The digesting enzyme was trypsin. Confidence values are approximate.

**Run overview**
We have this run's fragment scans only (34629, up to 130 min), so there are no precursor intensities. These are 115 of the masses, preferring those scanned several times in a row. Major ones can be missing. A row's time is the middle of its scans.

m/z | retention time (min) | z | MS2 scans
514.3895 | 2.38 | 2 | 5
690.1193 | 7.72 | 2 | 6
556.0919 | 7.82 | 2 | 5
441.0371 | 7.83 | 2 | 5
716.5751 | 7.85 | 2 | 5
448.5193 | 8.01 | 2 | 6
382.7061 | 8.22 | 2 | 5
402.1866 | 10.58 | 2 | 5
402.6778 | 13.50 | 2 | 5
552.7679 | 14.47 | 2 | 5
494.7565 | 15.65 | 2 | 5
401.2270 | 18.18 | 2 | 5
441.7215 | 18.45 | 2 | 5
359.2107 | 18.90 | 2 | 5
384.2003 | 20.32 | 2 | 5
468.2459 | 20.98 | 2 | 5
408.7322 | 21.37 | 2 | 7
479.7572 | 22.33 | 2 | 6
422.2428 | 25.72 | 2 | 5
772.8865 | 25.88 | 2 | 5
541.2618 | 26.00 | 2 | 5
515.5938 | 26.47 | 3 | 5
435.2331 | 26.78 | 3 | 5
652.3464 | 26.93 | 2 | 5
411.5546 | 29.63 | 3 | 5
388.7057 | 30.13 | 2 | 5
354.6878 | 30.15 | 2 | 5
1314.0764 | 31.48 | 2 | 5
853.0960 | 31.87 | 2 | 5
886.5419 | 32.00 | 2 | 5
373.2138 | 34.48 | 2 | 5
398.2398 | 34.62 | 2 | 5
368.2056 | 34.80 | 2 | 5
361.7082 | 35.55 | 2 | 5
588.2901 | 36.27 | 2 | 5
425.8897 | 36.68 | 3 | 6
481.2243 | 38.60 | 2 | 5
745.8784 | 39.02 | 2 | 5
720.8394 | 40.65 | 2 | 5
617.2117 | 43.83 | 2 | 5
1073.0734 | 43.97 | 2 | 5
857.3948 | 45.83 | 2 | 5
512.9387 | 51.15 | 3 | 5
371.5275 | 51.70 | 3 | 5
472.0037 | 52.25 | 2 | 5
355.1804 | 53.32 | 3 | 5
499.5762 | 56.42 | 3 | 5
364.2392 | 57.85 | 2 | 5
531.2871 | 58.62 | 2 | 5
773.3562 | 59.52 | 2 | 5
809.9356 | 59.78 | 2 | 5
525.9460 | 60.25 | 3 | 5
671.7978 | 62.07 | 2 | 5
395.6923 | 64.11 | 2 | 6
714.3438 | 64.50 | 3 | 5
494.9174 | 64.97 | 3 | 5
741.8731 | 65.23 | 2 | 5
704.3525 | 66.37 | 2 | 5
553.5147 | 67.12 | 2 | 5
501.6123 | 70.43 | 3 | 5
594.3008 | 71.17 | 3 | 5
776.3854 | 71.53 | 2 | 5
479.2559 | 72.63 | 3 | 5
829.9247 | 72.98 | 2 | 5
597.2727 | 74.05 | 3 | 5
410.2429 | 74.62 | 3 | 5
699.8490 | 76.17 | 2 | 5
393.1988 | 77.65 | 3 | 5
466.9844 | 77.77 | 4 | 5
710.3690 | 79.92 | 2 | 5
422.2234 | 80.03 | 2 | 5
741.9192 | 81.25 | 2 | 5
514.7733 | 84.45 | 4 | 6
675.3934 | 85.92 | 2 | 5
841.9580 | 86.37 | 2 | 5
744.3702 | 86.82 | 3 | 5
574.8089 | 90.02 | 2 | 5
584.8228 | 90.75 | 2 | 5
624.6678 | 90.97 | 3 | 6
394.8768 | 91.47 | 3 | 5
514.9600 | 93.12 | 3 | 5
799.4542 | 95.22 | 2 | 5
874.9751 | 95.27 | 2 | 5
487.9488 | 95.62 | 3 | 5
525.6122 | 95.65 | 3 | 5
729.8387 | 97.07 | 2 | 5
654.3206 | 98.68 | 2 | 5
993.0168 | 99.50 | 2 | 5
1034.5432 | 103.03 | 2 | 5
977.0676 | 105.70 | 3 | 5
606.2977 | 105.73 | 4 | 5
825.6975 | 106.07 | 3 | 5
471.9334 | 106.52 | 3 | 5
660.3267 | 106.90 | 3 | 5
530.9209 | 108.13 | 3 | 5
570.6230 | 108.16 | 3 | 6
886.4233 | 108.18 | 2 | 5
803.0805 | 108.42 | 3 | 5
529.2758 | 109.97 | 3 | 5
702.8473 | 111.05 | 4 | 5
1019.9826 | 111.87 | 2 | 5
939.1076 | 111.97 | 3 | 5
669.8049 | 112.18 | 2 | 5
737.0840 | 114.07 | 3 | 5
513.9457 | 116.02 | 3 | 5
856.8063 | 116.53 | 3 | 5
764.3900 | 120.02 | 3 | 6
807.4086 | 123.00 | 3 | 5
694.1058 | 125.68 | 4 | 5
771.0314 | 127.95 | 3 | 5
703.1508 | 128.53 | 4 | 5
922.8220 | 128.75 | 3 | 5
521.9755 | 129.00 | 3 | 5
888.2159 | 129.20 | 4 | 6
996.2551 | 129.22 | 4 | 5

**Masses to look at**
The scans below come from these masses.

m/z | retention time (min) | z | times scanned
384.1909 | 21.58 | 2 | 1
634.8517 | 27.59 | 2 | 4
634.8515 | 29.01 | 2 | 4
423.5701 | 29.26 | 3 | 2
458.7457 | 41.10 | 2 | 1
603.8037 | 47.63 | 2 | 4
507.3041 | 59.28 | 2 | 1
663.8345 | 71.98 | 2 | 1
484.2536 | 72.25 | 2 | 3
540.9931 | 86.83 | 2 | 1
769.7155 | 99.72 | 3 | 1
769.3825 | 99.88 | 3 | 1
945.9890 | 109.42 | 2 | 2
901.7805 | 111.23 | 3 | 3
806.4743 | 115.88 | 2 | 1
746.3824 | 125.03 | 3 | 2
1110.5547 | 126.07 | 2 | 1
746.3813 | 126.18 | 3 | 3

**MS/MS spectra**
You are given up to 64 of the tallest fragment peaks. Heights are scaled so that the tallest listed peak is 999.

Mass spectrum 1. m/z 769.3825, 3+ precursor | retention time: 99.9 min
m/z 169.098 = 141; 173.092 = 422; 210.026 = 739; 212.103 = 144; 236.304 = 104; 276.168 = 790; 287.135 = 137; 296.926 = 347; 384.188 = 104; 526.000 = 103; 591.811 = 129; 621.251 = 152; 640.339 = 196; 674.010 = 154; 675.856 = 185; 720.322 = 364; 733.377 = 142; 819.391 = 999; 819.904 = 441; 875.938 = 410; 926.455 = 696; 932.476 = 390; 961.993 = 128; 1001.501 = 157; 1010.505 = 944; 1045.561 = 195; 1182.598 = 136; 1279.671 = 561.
Fragment matches: y2 +TR = 276.168; y5 +DDD = 621.251; y6 +V = 720.322; y7 +V = 819.391; y8 +L = 932.476; y9 +L = 1045.561; y10 +H = 1182.598; y10 2+ = 591.811; y11 +P = 1279.671; y11 2+ = 640.339; y12 2+ +A = 675.856; y13 2+ +D = 733.377; y16 2+ +LGD = 875.938; y17 2+ +T = 926.455; y18 2+ +A = 961.993; y19 2+ +P = 1010.505; y19 3+ = 674.010; b2 +TA = 173.092; b3 +N = 287.135; b4 +P = 384.188; y19-H2O 2+ = 1001.501; int. PA = 169.098; int. NP = 212.103
Call: TANPATLGDDAPHLLVVDDDTR
Confidence: near certain

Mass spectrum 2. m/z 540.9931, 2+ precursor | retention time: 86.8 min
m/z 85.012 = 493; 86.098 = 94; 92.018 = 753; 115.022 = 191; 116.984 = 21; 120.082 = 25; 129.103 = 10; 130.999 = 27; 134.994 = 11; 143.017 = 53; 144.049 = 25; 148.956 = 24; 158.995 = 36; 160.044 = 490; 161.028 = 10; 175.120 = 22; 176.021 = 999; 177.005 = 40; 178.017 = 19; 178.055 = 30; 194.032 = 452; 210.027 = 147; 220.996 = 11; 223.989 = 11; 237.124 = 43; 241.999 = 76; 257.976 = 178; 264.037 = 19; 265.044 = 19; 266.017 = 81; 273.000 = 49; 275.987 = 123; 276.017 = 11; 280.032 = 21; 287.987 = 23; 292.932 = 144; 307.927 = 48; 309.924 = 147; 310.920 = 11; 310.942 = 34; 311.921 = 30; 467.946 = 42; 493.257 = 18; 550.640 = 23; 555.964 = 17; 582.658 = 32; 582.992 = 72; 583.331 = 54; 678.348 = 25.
Fragment matches: no ion series assigned
Call: no confident match

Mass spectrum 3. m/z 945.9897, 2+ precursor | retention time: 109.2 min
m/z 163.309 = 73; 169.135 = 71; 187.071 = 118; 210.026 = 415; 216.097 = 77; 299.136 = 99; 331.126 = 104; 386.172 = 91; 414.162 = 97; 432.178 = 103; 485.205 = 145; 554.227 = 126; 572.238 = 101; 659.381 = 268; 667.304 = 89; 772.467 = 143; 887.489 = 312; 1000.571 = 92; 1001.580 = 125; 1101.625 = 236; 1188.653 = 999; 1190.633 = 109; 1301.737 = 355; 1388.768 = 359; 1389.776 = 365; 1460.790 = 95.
Fragment matches: y6 = 659.381; y7 +I = 772.467; y8 +D = 887.489; y9 +I = 1000.571; y10 +T = 1101.625; y11 +S = 1188.653; y12 +I = 1301.737; y13 +S = 1388.768; b2 +DA = 187.071; b4 +SG = 331.126; b5 +T = 432.178; b5-H2O = 414.162; b6-H2O = 485.205; b7-H2O = 572.238; int. ASG = 216.097; y13 isotope = 1389.776
Call: DASGTASISTIDINVEGIK
Confidence: near certain

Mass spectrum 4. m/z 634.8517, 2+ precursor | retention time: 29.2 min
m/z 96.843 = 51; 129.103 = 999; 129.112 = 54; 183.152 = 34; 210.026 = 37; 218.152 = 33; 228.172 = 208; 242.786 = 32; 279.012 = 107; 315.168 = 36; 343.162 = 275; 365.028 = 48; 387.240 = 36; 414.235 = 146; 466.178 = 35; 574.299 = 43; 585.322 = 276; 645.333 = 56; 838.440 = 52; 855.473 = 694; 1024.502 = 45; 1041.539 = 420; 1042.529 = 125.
Fragment matches: y2 +AK = 218.152; y5 +NQN = 574.299; y6 +A = 645.333; y8 +PI = 855.473; y10 +GE = 1041.539; y11 2+ +K = 585.322; b2 +VK = 228.172; b4 +GE = 414.235; y1-H2O = 129.103; y3-NH3 = 315.168; y8-NH3 = 838.440; y10-NH3 = 1024.502
Call: VKGEPIANQNAK
Confidence: near certain

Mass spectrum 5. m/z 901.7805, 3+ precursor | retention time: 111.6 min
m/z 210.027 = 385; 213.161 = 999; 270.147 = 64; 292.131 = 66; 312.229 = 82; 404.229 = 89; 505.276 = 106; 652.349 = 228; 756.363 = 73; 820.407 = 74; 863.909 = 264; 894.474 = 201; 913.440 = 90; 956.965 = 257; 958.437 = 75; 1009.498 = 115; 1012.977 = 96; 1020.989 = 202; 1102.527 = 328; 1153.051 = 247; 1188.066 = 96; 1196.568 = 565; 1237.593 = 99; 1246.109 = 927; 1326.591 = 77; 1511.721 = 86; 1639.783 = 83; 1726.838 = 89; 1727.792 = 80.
Fragment matches: y3 +QTR = 404.229; y4 +T = 505.276; y5 +F = 652.349; y7 +EL = 894.474; y8 +D = 1009.498; y11 +EGM = 1326.591; y13 +GK = 1511.721; y13 2+ = 756.363; y15 +GA = 1639.783; y15 2+ = 820.407; y16 +S = 1726.838; y16 2+ = 863.909; y17 2+ +V = 913.440; y18 2+ +S = 956.965; y19 2+ +Q = 1020.989; y20 2+ +Y = 1102.527; y21 2+ +T = 1153.051; y22 2+ +S = 1196.568; y23 2+ +V = 1246.109; b2 +IV = 213.161; b3 +V = 312.229; y22-NH3 2+ = 1188.066; y23-NH3 2+ = 1237.593; int. YQ = 292.131
Call: IVVSTYQSVSGAGKEGMDELFTQTR
Confidence: near certain

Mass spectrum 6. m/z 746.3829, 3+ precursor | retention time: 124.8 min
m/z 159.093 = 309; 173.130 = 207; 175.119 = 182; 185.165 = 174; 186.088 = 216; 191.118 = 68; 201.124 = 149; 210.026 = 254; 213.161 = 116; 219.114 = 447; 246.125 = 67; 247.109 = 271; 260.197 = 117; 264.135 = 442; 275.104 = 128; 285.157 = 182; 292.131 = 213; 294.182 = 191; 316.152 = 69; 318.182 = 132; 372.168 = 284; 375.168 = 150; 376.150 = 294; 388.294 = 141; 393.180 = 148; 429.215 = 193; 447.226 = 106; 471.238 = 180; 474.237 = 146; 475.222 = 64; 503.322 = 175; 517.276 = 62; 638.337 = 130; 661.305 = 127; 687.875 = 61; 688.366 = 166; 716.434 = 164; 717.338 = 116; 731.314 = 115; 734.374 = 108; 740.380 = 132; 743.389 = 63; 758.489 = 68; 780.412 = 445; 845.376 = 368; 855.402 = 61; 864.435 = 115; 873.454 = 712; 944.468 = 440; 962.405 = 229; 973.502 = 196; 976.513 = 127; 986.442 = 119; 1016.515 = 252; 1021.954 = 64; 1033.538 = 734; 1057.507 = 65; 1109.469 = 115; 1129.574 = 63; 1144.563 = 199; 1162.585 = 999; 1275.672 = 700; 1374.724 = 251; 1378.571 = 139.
Fragment matches: y2 +IK = 260.197; y3 +K = 388.294; y4 +D = 503.322; y6 +NV = 716.434; y8 +ME = 976.513; y9 +G = 1033.538; y9 2+ = 517.276; y10 +E = 1162.585; y11 +I = 1275.672; y11 2+ = 638.337; y12 +V = 1374.724; y12 2+ = 687.875; y14 2+ +GQ = 780.412; y15 2+ +W = 873.454; y17 2+ +TV = 973.502; b2 +QY = 292.131; b3 +T = 393.180; y9-NH3 = 1016.515; y10-H2O = 1144.563; y13-NH3 2+ = 743.389; b2-NH3 = 275.104; b3-H2O = 375.168; b3-NH3 = 376.150; b4-H2O = 474.237; b4-NH3 = 475.222; b5-NH3 = 661.305; b6-H2O = 717.338; b8-H2O = 944.468; a2 = 264.135; p-H2O 3+ = 740.380; int. TV-CO = 173.130; int. VI-CO = 185.165; int. GQ = 186.088; int. TV = 201.124; int. VI = 213.161; int. GQV = 285.157; int. WGQ = 372.168; int. VWGQ = 471.238; W immonium = 159.093
Call: QYTVWGQVIEGMENVDKIK
Confidence: near certain

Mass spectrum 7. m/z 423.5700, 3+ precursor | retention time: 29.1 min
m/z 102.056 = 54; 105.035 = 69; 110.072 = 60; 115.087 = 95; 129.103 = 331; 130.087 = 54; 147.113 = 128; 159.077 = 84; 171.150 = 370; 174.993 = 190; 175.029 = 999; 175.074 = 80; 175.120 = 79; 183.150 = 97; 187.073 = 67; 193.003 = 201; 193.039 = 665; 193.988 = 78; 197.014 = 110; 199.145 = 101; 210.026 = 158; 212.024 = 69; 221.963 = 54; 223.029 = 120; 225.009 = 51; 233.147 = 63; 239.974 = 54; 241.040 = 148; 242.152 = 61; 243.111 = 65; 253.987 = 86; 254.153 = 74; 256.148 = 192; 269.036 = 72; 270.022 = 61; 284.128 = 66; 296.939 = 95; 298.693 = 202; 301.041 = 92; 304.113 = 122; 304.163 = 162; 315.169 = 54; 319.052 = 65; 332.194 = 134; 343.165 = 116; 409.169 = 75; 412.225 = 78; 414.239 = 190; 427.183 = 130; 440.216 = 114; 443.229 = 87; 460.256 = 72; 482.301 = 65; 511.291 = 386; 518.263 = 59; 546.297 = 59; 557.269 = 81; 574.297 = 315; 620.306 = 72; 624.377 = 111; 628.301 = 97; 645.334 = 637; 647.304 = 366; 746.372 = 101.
The same neutral mass as scan 4, at another charge and at about the same time. The peaks in common include that scan's b4, y5 and y6.
Fragment matches: y1 +K = 147.113; y3 +NA = 332.194; y4 +Q = 460.256; y5 +N = 574.297; y6 +A = 645.334; b4 = 414.239; b5 +P = 511.291; b5 2+ = 256.148; b6 +I = 624.377; y1-H2O = 129.103; y1-NH3 = 130.087; y3-NH3 = 315.169; y4-NH3 = 443.229; y5-NH3 = 557.269; y6-NH3 = 628.301; int. GEP = 284.128; E immonium = 102.056
Call: VKGEPIANQNAK
Confidence: near certain

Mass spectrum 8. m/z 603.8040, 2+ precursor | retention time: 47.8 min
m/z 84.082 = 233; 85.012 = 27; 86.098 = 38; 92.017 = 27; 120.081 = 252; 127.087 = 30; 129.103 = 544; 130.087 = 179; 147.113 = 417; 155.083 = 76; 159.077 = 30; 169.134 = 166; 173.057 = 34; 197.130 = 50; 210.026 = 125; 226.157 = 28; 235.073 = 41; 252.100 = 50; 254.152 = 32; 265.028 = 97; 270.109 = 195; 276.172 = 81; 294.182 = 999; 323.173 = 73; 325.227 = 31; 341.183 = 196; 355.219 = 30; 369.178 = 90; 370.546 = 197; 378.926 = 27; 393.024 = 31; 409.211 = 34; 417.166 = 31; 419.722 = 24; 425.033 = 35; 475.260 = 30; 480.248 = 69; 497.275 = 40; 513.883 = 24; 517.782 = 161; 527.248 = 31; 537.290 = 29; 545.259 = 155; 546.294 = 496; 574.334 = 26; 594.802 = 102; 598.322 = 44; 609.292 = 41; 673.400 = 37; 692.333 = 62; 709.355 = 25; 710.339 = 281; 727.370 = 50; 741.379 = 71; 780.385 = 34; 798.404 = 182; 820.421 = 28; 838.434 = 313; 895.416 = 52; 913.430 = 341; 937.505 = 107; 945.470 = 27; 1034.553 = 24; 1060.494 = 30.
Fragment matches: y1 +K = 147.113; y2 +F = 294.182; y3 +D = 409.211; y4 +A = 480.248; y5 +E = 609.292; y6 +T = 710.339; y7 +K = 838.434; y7 2+ = 419.722; y8 +V = 937.505; y9 +P = 1034.553; y9 2+ = 517.782; y10 2+ +G = 546.294; b2 +DG = 173.057; b3 +P = 270.109; b4 +V = 369.178; b5 +K = 497.275; b6 +T = 598.322; b7 +E = 727.370; b8 +A = 798.404; b9 +D = 913.430; b10 +F = 1060.494; y1-H2O = 129.103; y1-NH3 = 130.087; y2-H2O = 276.172; y6-H2O = 692.333; y7-H2O = 820.421; y10-H2O 2+ = 537.290; b3-H2O = 252.100; b7-H2O = 709.355; b8-H2O = 780.385; b9-H2O = 895.416; a4 = 341.183; p-H2O 2+ = 594.802; int. GP-CO = 127.087; int. GP = 155.083; int. PV-CO = 169.134; int. PV = 197.130; int. GPV = 254.152; int. PVK = 325.227; int. TEAD = 417.166; K-NH3 immonium = 84.082; F immonium = 120.081
Call: DGPVKTEADFK
Confidence: near certain

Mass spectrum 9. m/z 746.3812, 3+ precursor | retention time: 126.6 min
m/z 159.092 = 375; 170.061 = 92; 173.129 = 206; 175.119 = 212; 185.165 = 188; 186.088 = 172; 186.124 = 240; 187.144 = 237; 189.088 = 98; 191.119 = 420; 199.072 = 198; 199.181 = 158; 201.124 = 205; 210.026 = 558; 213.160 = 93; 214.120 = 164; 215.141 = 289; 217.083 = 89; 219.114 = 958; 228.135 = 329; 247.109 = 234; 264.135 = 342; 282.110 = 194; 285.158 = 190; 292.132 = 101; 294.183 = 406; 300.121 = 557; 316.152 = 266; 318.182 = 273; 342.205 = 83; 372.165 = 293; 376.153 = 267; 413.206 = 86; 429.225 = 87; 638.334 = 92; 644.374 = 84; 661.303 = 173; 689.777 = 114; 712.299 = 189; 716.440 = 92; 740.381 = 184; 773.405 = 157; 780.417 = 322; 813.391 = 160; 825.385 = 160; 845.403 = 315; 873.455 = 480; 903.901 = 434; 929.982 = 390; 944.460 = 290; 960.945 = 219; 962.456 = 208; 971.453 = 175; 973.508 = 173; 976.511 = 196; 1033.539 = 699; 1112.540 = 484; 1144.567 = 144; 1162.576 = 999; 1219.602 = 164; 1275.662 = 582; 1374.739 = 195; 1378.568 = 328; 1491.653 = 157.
The same precursor as scan 6, but 2 min later. Shared peaks include scan 6's y9, y10, y11, y11 2+, y12, y14 2+, y15 2+ and y17 2+.
Fragment matches: y6 = 716.440; y8 +ME = 976.511; y9 +G = 1033.539; y10 +E = 1162.576; y11 +I = 1275.662; y11 2+ = 638.334; y12 +V = 1374.739; y14 2+ +GQ = 780.417; y15 2+ +W = 873.455; y17 2+ +TV = 973.508; b2 +QY = 292.132; b8 = 962.456; y10-H2O = 1144.567; b3-NH3 = 376.153; b5-NH3 = 661.303; b7-H2O = 845.403; b8-H2O = 944.460; a2 = 264.135; p-H2O 3+ = 740.381; int. GQV = 285.158; int. VIE = 342.205; int. WGQ = 372.165; W immonium = 159.092
Call: QYTVWGQVIEGMENVDKIK
Confidence: near certain

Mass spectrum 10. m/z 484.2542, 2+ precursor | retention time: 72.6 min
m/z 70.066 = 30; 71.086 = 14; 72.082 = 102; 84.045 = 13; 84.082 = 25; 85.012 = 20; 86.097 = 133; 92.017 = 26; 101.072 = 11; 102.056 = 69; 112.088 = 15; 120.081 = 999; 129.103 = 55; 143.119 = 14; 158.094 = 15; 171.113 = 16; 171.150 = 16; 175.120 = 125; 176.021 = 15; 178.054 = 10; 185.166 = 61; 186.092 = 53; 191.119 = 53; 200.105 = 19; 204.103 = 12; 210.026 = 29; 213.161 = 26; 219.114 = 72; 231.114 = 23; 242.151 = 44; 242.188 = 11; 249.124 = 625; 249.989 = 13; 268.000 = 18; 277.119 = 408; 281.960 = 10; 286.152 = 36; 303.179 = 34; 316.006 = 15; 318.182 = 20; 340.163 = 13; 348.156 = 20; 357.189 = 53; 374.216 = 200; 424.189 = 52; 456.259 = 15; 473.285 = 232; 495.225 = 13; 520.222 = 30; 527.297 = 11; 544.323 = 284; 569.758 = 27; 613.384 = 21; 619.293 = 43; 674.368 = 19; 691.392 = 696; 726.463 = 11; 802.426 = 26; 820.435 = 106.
Fragment matches: y1 +R = 175.120; y2 +Q = 303.179; y3 +A = 374.216; y4 +V = 473.285; y5 +A = 544.323; y6 +F = 691.392; y7 +E = 820.435; b2 +FE = 277.119; b3 +F = 424.189; b4 +A = 495.225; y1-NH3 = 158.094; y2-NH3 = 286.152; y3-NH3 = 357.189; y4-NH3 = 456.259; y5-NH3 = 527.297; y6-NH3 = 674.368; y7-H2O = 802.426; a2 = 249.124; int. AV-CO = 143.119; int. AV = 171.113; int. FA-CO = 191.119; int. AQ = 200.105; int. FA = 219.114; int. AVA = 242.151; int. FAV = 318.182; int. EFA = 348.156; V immonium = 72.082; E-H2O immonium = 84.045; Q immonium = 101.072; E immonium = 102.056; R-NH3 immonium = 112.088; F immonium = 120.081
Call: FEFAVAQR
Confidence: near certain

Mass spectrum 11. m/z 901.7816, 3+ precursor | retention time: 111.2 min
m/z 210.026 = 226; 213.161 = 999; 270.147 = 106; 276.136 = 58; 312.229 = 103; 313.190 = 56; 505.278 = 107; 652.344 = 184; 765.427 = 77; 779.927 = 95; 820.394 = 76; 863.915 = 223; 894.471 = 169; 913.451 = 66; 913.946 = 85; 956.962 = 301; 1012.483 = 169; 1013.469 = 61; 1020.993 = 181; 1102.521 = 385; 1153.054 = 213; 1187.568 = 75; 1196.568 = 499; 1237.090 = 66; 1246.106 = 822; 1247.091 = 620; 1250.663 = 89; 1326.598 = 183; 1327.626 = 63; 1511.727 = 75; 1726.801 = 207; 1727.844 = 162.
The same precursor as scan 5 and at about the same time. The peaks in common include that scan's y16 2+, y17 2+, y18 2+, y19 2+, y20 2+, y21 2+, y22 2+ and y23 2+.
Fragment matches: y4 = 505.278; y5 +F = 652.344; y6 +L = 765.427; y7 +E = 894.471; y11 = 1326.598; y13 +GK = 1511.727; y15 2+ +GA = 820.394; y16 +S = 1726.801; y16 2+ = 863.915; y17 2+ +V = 913.451; y18 2+ +S = 956.962; y19 2+ +Q = 1020.993; y20 2+ +Y = 1102.521; y21 2+ +T = 1153.054; y22 2+ +S = 1196.568; y23 2+ +V = 1246.106; b2 +IV = 213.161; b3 +V = 312.229; y19-NH3 2+ = 1012.483; y22-H2O 2+ = 1187.568; y23-H2O 2+ = 1237.090; y17 2+ isotope = 913.946
Call: IVVSTYQSVSGAGKEGMDELFTQTR
Confidence: near certain

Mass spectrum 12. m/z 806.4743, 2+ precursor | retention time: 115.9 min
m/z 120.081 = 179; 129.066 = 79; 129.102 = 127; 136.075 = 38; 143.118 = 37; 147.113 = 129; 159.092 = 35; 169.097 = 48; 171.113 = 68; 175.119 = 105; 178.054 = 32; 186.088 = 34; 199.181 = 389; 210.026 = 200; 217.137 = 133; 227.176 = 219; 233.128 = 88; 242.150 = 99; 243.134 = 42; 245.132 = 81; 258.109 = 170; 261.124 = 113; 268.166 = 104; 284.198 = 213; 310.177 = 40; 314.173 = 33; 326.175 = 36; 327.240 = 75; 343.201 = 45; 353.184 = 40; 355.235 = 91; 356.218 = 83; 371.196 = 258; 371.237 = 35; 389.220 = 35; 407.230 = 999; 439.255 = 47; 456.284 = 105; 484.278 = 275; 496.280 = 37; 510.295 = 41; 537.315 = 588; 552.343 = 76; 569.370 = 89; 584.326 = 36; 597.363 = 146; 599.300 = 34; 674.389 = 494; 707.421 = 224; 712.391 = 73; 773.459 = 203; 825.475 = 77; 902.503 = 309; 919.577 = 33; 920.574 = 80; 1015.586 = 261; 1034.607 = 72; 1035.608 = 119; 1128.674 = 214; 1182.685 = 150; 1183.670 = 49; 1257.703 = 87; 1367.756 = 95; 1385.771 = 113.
Fragment matches: y1 +K = 147.113; y2 +Y = 310.177; y3 +P = 407.230; y6 +PAV = 674.389; y7 +V = 773.459; y8 +E = 902.503; y9 +I = 1015.586; y10 +L = 1128.674; y11 +E = 1257.703; y13 +GA = 1385.771; b2 +LL = 227.176; b3 +G = 284.198; b4 +A = 355.235; b5 +E = 484.278; b6 +L = 597.363; b10 = 1035.608; y1-H2O = 129.102; y3-H2O = 389.220; y13-H2O = 1367.756; a2 = 199.181; a4 = 327.240; a5 = 456.284; a6 = 569.370; int. GA = 129.066; int. LG-CO = 143.118; int. PA = 169.097; int. LG = 171.113; int. PY-CO = 233.128; int. LGA = 242.150; int. EL = 243.134; int. GAE = 258.109; int. PY = 261.124; int. VPA = 268.166; int. AEL = 314.173; int. ELI = 356.218; int. LGAE = 371.196; int. IEVP = 439.255; Y immonium = 136.075
Call: LLGAELIEVPAVPYK
Confidence: near certain
Probable co-eluting peptide: MLGQFDLVGIPPAPR [z=2] - y1 = 175.119; b2 = 245.132; y5 = 537.315; y7 = 707.421; y9 = 919.577; y10 = 1034.607

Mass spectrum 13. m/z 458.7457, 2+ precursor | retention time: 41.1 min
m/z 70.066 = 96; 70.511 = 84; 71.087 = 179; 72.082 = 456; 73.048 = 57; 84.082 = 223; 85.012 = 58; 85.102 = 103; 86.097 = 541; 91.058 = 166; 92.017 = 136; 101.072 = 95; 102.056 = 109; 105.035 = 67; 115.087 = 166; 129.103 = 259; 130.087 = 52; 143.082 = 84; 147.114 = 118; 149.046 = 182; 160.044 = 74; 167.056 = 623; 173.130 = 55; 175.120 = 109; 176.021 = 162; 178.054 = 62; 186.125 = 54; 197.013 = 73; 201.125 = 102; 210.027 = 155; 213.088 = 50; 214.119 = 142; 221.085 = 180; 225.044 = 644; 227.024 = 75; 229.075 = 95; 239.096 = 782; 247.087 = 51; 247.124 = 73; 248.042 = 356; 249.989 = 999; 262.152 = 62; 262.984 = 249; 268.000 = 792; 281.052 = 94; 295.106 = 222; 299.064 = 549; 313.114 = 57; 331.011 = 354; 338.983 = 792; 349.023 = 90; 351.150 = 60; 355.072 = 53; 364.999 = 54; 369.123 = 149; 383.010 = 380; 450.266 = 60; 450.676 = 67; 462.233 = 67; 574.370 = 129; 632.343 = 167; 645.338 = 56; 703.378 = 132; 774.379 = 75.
Fragment matches: y1 +R = 175.120; y2 +S = 262.152; y4 +AE = 462.233; y6 +GI = 632.343; y7 +A = 703.378; b3 +GGV = 214.119; a3 = 186.125; V immonium = 72.082; L/I immonium = 86.097; E immonium = 102.056
Call: GGVAGIAESR
Confidence: toss-up
Also possible: GGVAGLAESR - toss-up

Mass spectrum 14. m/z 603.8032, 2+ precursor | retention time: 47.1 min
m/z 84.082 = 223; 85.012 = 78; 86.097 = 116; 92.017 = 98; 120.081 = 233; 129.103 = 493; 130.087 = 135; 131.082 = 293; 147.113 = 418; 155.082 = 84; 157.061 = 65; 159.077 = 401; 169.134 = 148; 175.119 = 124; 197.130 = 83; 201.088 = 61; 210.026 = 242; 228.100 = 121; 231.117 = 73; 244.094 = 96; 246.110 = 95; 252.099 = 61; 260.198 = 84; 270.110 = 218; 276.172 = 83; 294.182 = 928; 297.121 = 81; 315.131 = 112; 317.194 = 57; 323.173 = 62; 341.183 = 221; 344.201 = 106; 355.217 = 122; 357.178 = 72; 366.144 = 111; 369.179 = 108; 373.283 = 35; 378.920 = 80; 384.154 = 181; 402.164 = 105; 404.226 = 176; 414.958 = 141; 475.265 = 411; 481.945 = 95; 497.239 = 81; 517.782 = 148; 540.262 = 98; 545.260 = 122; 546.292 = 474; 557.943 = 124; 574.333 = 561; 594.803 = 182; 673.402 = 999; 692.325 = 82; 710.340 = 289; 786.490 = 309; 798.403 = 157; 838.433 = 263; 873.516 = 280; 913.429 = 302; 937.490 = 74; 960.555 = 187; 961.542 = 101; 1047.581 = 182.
Same precursor as scan 8. Shared peaks include scan 8's b8, b9, y1, y2, y6, y7, y9 2+ and y10 2+.
Fragment matches: y1 +K = 147.113; y2 +F = 294.182; y6 = 710.340; y7 +K = 838.433; y9 2+ +PV = 517.782; y10 2+ +G = 546.292; b3 +DGP = 270.110; b4 +V = 369.179; b8 = 798.403; b9 +D = 913.429; y1-H2O = 129.103; y1-NH3 = 130.087; y2-H2O = 276.172; y6-H2O = 692.325; b3-H2O = 252.099; a4 = 341.183; p-H2O 2+ = 594.803; K-NH3 immonium = 84.082; F immonium = 120.081
Call: DGPVKTEADFK
Confidence: near certain
Probable co-eluting peptide: SASSSIVVASAAR [z=2] - b2 = 159.077; y1 = 175.119; b3 = 246.110; y3 = 317.194; y4 = 404.226; y5 = 475.265; y6 = 574.333; y7 = 673.402; y8 = 786.490; y9 = 873.516; y10 = 960.555; y11 = 1047.581

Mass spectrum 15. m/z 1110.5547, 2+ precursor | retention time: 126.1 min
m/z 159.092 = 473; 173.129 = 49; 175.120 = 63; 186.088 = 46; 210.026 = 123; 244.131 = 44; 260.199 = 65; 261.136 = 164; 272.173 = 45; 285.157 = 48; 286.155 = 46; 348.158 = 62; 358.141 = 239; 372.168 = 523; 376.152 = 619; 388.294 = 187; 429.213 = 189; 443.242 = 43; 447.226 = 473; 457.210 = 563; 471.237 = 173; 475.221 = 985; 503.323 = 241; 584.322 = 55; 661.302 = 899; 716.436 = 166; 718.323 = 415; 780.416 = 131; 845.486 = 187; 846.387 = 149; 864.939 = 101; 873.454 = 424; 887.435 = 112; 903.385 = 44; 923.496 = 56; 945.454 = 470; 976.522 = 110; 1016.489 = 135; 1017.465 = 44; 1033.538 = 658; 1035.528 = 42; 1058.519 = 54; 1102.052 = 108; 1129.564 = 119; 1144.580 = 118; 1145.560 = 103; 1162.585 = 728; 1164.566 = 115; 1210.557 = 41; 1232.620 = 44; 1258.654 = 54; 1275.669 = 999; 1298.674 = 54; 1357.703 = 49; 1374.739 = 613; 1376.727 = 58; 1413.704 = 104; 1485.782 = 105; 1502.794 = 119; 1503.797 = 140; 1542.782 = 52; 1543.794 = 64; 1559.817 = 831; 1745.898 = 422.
Relative to scan 9, the neutral mass is about 17.03 Da lighter. Shared peaks include that scan's y6, y8, y9, y10, y11, y12, y14 2+ and y15 2+.
Fragment matches: y2 +IK = 260.199; y3 +K = 388.294; y4 +D = 503.323; y6 +NV = 716.436; y7 +E = 845.486; y8 +M = 976.522; y9 +G = 1033.538; y10 +E = 1162.585; y11 +I = 1275.669; y12 +V = 1374.739; y13 +Q = 1502.794; y14 +G = 1559.817; y14 2+ = 780.416; y15 +W = 1745.898; y15 2+ = 873.454; b3 +[Gln->pyro-Glu]-QYT = 376.152; b4 +V = 475.221; b5 +W = 661.302; b6 +G = 718.323; b7 +Q = 846.387; b8 +V = 945.454; y10-H2O = 1144.580; y10-NH3 = 1145.560; y11-NH3 = 1258.654; y12-NH3 = 1357.703; y13-NH3 = 1485.782; y14-NH3 = 1542.782; y15-NH3 2+ = 864.939; b3-H2O = 358.141; b4-H2O = 457.210; a3 = 348.158; a4 = 447.226; p-NH3 2+ = 1102.052; int. GQ = 186.088; int. DK = 244.131; int. GQV = 285.157; int. VW = 286.155; int. WGQ = 372.168; int. VWGQ = 471.237; W immonium = 159.092; y13 isotope = 1503.797; y14-NH3 isotope = 1543.794
Call: [Gln->pyro-Glu]-QYTVWGQVIEGMENVDKIK
Confidence: near certain

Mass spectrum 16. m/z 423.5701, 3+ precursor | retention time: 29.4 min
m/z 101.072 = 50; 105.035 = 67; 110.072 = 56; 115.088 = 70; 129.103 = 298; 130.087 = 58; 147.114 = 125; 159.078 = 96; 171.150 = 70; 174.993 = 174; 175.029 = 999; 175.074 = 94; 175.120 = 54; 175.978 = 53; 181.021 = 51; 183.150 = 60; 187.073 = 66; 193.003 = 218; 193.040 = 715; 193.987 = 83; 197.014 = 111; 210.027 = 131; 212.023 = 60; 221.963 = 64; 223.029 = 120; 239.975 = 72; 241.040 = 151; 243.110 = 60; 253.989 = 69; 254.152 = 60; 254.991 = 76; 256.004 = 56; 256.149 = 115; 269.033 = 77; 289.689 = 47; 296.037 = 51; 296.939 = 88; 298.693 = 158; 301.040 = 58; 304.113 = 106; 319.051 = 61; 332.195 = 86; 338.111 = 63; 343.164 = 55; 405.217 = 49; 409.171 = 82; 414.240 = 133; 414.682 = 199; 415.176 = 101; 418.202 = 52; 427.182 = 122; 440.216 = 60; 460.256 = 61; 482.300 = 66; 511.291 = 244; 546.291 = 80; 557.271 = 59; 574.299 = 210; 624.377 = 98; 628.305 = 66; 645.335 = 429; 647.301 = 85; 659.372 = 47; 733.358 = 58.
The same precursor as scan 7 and at about the same time. Recurring here: scan 7's b5, b5 2+, b6, y1, y3, y4, y5 and y6.
Fragment matches: y1 +K = 147.114; y3 +NA = 332.195; y4 +Q = 460.256; y5 +N = 574.299; y6 +A = 645.335; b4 = 414.240; b5 +P = 511.291; b5 2+ = 256.149; b6 +I = 624.377; y1-H2O = 129.103; y1-NH3 = 130.087; y5-NH3 = 557.271; y6-NH3 = 628.305; Q immonium = 101.072
Call: VKGEPIANQNAK
Confidence: near certain

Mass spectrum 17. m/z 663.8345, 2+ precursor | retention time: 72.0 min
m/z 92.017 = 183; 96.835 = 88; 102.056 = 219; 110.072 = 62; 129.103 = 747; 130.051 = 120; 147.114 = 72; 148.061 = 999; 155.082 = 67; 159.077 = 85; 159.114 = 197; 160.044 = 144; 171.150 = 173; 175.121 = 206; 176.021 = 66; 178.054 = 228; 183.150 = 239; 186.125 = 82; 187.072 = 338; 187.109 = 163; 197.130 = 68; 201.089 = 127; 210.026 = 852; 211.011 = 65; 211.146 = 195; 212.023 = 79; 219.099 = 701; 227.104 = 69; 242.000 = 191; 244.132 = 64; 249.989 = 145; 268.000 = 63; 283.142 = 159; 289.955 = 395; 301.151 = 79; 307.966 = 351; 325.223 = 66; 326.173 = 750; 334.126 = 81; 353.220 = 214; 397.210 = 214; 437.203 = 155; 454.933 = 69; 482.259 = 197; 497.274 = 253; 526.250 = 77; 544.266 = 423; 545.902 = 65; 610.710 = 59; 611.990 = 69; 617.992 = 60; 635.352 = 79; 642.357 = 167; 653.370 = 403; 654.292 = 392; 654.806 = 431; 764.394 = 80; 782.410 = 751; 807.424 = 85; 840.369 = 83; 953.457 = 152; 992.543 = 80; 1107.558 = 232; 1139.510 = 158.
Fragment matches: y1 +E = 148.061; y2 +A = 219.099; y3 +D = 334.126; y5 +PL = 544.266; b3 +DGK = 301.151; b5 +PV = 497.274; b7 +GV = 653.370; b8 +E = 782.410; b10 +PL = 992.543; b11 +D = 1107.558; y1-H2O = 130.051; y2-H2O = 201.089; y5-H2O = 526.250; b3-H2O = 283.142; b7-H2O = 635.352; b8-H2O = 764.394; int. KPV = 325.223; int. VEP = 326.173; int. PVGV = 353.220; int. PLDA = 397.210; E immonium = 102.056
Call: DGKPVGVEPLDAE with an M+1 precursor
Confidence: near certain

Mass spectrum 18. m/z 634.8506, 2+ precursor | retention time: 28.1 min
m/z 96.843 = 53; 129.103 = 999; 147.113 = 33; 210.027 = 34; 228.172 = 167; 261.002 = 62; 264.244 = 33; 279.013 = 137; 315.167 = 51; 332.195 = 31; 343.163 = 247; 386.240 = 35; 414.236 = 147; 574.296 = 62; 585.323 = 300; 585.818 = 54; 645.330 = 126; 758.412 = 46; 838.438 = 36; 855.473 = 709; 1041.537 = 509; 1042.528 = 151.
The same neutral mass as scan 7, in a different charge state. The peaks in common include scan 7's b4, y1, y3, y5 and y6.
Fragment matches: y1 +K = 147.113; y3 +NA = 332.195; y5 +NQ = 574.296; y6 +A = 645.330; y7 +I = 758.412; y8 +P = 855.473; y10 +GE = 1041.537; y11 2+ +K = 585.323; b2 +VK = 228.172; b4 +GE = 414.236; y1-H2O = 129.103; y3-NH3 = 315.167; y8-NH3 = 838.438; a4 = 386.240
Call: VKGEPIANQNAK
Confidence: near certain

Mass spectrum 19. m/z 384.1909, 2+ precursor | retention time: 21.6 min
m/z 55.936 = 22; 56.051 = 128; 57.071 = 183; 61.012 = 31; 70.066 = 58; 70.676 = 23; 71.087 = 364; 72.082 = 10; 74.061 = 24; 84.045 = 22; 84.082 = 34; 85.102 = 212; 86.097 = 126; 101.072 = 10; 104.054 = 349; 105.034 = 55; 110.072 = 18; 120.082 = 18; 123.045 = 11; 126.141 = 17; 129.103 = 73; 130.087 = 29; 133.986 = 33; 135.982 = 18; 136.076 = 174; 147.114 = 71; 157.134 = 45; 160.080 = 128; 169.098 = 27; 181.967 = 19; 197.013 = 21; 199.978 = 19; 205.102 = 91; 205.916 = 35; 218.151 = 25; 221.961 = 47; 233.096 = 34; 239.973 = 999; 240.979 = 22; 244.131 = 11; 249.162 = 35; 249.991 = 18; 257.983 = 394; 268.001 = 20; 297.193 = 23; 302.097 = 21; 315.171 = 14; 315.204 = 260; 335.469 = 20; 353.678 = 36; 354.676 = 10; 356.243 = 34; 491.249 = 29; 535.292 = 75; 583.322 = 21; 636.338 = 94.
Fragment matches: y1 +K = 147.114; y2 +A = 218.151; y3 +P = 315.204; y5 +GY = 535.292; y6 +T = 636.338; b2 +MT = 233.096; y1-H2O = 129.103; y1-NH3 = 130.087; y3-H2O = 297.193; a2 = 205.102; P immonium = 70.066; T immonium = 74.061; K-NH3 immonium = 84.082; M immonium = 104.054; Y immonium = 136.076
Call: MTGYPAK
Confidence: near certain

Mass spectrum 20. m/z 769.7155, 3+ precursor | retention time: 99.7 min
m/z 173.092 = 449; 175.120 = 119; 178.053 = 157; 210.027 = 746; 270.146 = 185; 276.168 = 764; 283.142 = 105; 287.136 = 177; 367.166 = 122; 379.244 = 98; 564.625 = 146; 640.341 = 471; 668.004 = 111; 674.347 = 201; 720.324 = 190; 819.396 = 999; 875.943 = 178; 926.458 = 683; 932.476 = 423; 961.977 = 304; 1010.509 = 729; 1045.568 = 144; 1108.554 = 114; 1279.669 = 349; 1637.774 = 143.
Fragment matches: y1 +R = 175.120; y2 +T = 276.168; y6 = 720.324; y7 +V = 819.396; y8 +L = 932.476; y9 +L = 1045.568; y11 +PH = 1279.669; y11 2+ = 640.341; y15 = 1637.774; y16 2+ +L = 875.943; y17 2+ +T = 926.458; y18 2+ +A = 961.977; y19 2+ +P = 1010.509; b2 +TA = 173.092; b3 +N = 287.136; b4-NH3 = 367.166; int. PAT = 270.146; int. ANP = 283.142
Call: TANPATLGDDAPHLLVVDDDTR with an M+1 precursor
Confidence: near certain

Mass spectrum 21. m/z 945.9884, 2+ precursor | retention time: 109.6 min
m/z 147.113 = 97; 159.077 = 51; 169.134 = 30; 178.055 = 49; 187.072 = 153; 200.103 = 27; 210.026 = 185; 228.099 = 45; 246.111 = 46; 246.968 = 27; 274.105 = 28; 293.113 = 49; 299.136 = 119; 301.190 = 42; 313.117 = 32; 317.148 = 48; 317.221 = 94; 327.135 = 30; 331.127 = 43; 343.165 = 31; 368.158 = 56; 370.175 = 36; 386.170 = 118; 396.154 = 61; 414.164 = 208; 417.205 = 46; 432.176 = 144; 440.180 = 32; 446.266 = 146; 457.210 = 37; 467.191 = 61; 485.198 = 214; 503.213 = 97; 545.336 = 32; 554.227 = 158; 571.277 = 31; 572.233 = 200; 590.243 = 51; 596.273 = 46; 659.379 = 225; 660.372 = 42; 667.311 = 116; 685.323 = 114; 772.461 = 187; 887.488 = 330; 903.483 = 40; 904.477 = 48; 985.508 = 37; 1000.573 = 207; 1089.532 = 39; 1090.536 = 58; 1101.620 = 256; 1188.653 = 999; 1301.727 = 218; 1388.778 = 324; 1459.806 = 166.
Same precursor as scan 3 and at about the same time. The peaks in common include scan 3's y6, y7, y8, y9, y10, y11, y12 and y13.
Fragment matches: y1 +K = 147.113; y3 +GI = 317.221; y4 +E = 446.266; y5 +V = 545.336; y6 +N = 659.379; y7 +I = 772.461; y8 +D = 887.488; y9 +I = 1000.573; y10 +T = 1101.620; y11 +S = 1188.653; y12 +I = 1301.727; y13 +S = 1388.778; y14 +A = 1459.806; b2 +DA = 187.072; b3 +S = 274.105; b4 +G = 331.127; b5 +T = 432.176; b6 +A = 503.213; b7 +S = 590.243; b4-H2O = 313.117; b5-H2O = 414.164; b6-H2O = 485.198; b7-H2O = 572.233; b8-H2O = 685.323; a2 = 159.077; a3 = 246.111; int. ASGT = 317.148; int. DIN = 343.165
Call: DASGTASISTIDINVEGIK
Confidence: near certain

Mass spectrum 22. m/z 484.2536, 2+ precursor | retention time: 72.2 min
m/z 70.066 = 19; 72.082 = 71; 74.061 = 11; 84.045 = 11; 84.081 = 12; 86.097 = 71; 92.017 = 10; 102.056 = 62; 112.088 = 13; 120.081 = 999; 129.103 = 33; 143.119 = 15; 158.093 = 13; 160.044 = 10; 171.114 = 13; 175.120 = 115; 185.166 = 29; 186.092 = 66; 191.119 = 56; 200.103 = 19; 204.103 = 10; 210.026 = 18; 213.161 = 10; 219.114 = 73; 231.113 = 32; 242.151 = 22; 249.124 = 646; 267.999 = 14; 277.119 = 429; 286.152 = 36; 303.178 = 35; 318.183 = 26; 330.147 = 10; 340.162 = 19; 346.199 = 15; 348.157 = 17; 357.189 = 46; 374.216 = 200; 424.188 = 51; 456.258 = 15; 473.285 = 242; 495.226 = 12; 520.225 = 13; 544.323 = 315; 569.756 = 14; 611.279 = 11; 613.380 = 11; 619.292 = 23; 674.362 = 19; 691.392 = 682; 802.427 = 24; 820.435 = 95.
The same precursor as scan 10 and at about the same time. Recurring here: scan 10's b4, y1, y2, y3, y4, y5, y6 and y7.
Fragment matches: y1 +R = 175.120; y2 +Q = 303.178; y3 +A = 374.216; y4 +V = 473.285; y5 +A = 544.323; y6 +F = 691.392; y6 2+ = 346.199; y7 +E = 820.435; b2 +FE = 277.119; b3 +F = 424.188; b4 +A = 495.226; y1-NH3 = 158.093; y2-NH3 = 286.152; y3-NH3 = 357.189; y4-NH3 = 456.258; y6-NH3 = 674.362; y7-H2O = 802.427; a2 = 249.124; int. AV-CO = 143.119; int. AV = 171.114; int. FA-CO = 191.119; int. AQ = 200.103; int. FA = 219.114; int. AVA = 242.151; int. FAV = 318.183; int. EFA-H2O = 330.147; int. EFA = 348.157; V immonium = 72.082; E-H2O immonium = 84.045; E immonium = 102.056; R-NH3 immonium = 112.088; F immonium = 120.081
Call: FEFAVAQR
Confidence: near certain

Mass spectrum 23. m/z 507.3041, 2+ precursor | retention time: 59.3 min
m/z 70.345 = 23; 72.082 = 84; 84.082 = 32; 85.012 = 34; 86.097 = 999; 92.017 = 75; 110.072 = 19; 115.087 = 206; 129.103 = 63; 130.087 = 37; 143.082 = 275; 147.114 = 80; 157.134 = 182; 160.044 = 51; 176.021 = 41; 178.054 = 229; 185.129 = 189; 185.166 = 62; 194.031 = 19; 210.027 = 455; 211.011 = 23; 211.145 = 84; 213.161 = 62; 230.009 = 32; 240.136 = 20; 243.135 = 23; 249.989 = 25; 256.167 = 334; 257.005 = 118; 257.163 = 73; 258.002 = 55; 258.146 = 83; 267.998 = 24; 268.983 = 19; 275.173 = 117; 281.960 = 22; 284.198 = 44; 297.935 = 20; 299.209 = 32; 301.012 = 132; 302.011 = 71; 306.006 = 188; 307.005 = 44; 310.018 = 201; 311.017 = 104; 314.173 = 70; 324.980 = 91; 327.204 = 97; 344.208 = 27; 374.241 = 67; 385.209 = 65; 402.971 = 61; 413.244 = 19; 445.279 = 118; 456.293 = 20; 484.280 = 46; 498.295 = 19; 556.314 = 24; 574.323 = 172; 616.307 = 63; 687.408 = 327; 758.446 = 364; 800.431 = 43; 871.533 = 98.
Fragment matches: y1 +K = 147.114; y2 +Q = 275.173; y3 +V = 374.241; y4 +A = 445.279; y5 +E = 574.323; y6 +L = 687.408; y6 2+ = 344.208; y7 +A = 758.446; y8 +L = 871.533; b2 +AA = 143.082; b3 +L = 256.167; b4 +A = 327.204; y1-H2O = 129.103; y1-NH3 = 130.087; y2-H2O = 257.163; y2-NH3 = 258.146; y5-H2O = 556.314; a2 = 115.087; a4 = 299.209; int. AL-CO = 157.134; int. AL = 185.129; int. LE = 243.135; int. ALE = 314.173; int. ALEA = 385.209; int. LEAV = 413.244; V immonium = 72.082; K-NH3 immonium = 84.082; L/I immonium = 86.097
Call: AALALEAVQK
Confidence: near certain

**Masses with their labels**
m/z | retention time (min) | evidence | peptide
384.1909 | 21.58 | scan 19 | MTGYPAK
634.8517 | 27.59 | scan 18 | VKGEPIANQNAK
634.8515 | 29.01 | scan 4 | VKGEPIANQNAK
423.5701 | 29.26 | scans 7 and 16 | VKGEPIANQNAK
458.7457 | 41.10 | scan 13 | GGVAGIAESR (I or L uncertain)
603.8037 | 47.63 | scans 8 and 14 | DGPVKTEADFK
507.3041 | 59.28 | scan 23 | AALALEAVQK
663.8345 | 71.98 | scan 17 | DGKPVGVEPLDAE with an M+1 precursor
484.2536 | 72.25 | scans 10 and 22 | FEFAVAQR
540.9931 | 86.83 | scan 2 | not assigned
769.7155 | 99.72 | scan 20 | TANPATLGDDAPHLLVVDDDTR with an M+1 precursor
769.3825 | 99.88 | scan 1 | TANPATLGDDAPHLLVVDDDTR
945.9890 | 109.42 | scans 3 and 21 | DASGTASISTIDINVEGIK
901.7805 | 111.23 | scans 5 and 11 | IVVSTYQSVSGAGKEGMDELFTQTR
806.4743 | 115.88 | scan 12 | LLGAELIEVPAVPYK
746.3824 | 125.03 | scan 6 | QYTVWGQVIEGMENVDKIK
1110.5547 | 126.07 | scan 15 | [Gln->pyro-Glu]-QYTVWGQVIEGMENVDKIK
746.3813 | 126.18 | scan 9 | QYTVWGQVIEGMENVDKIK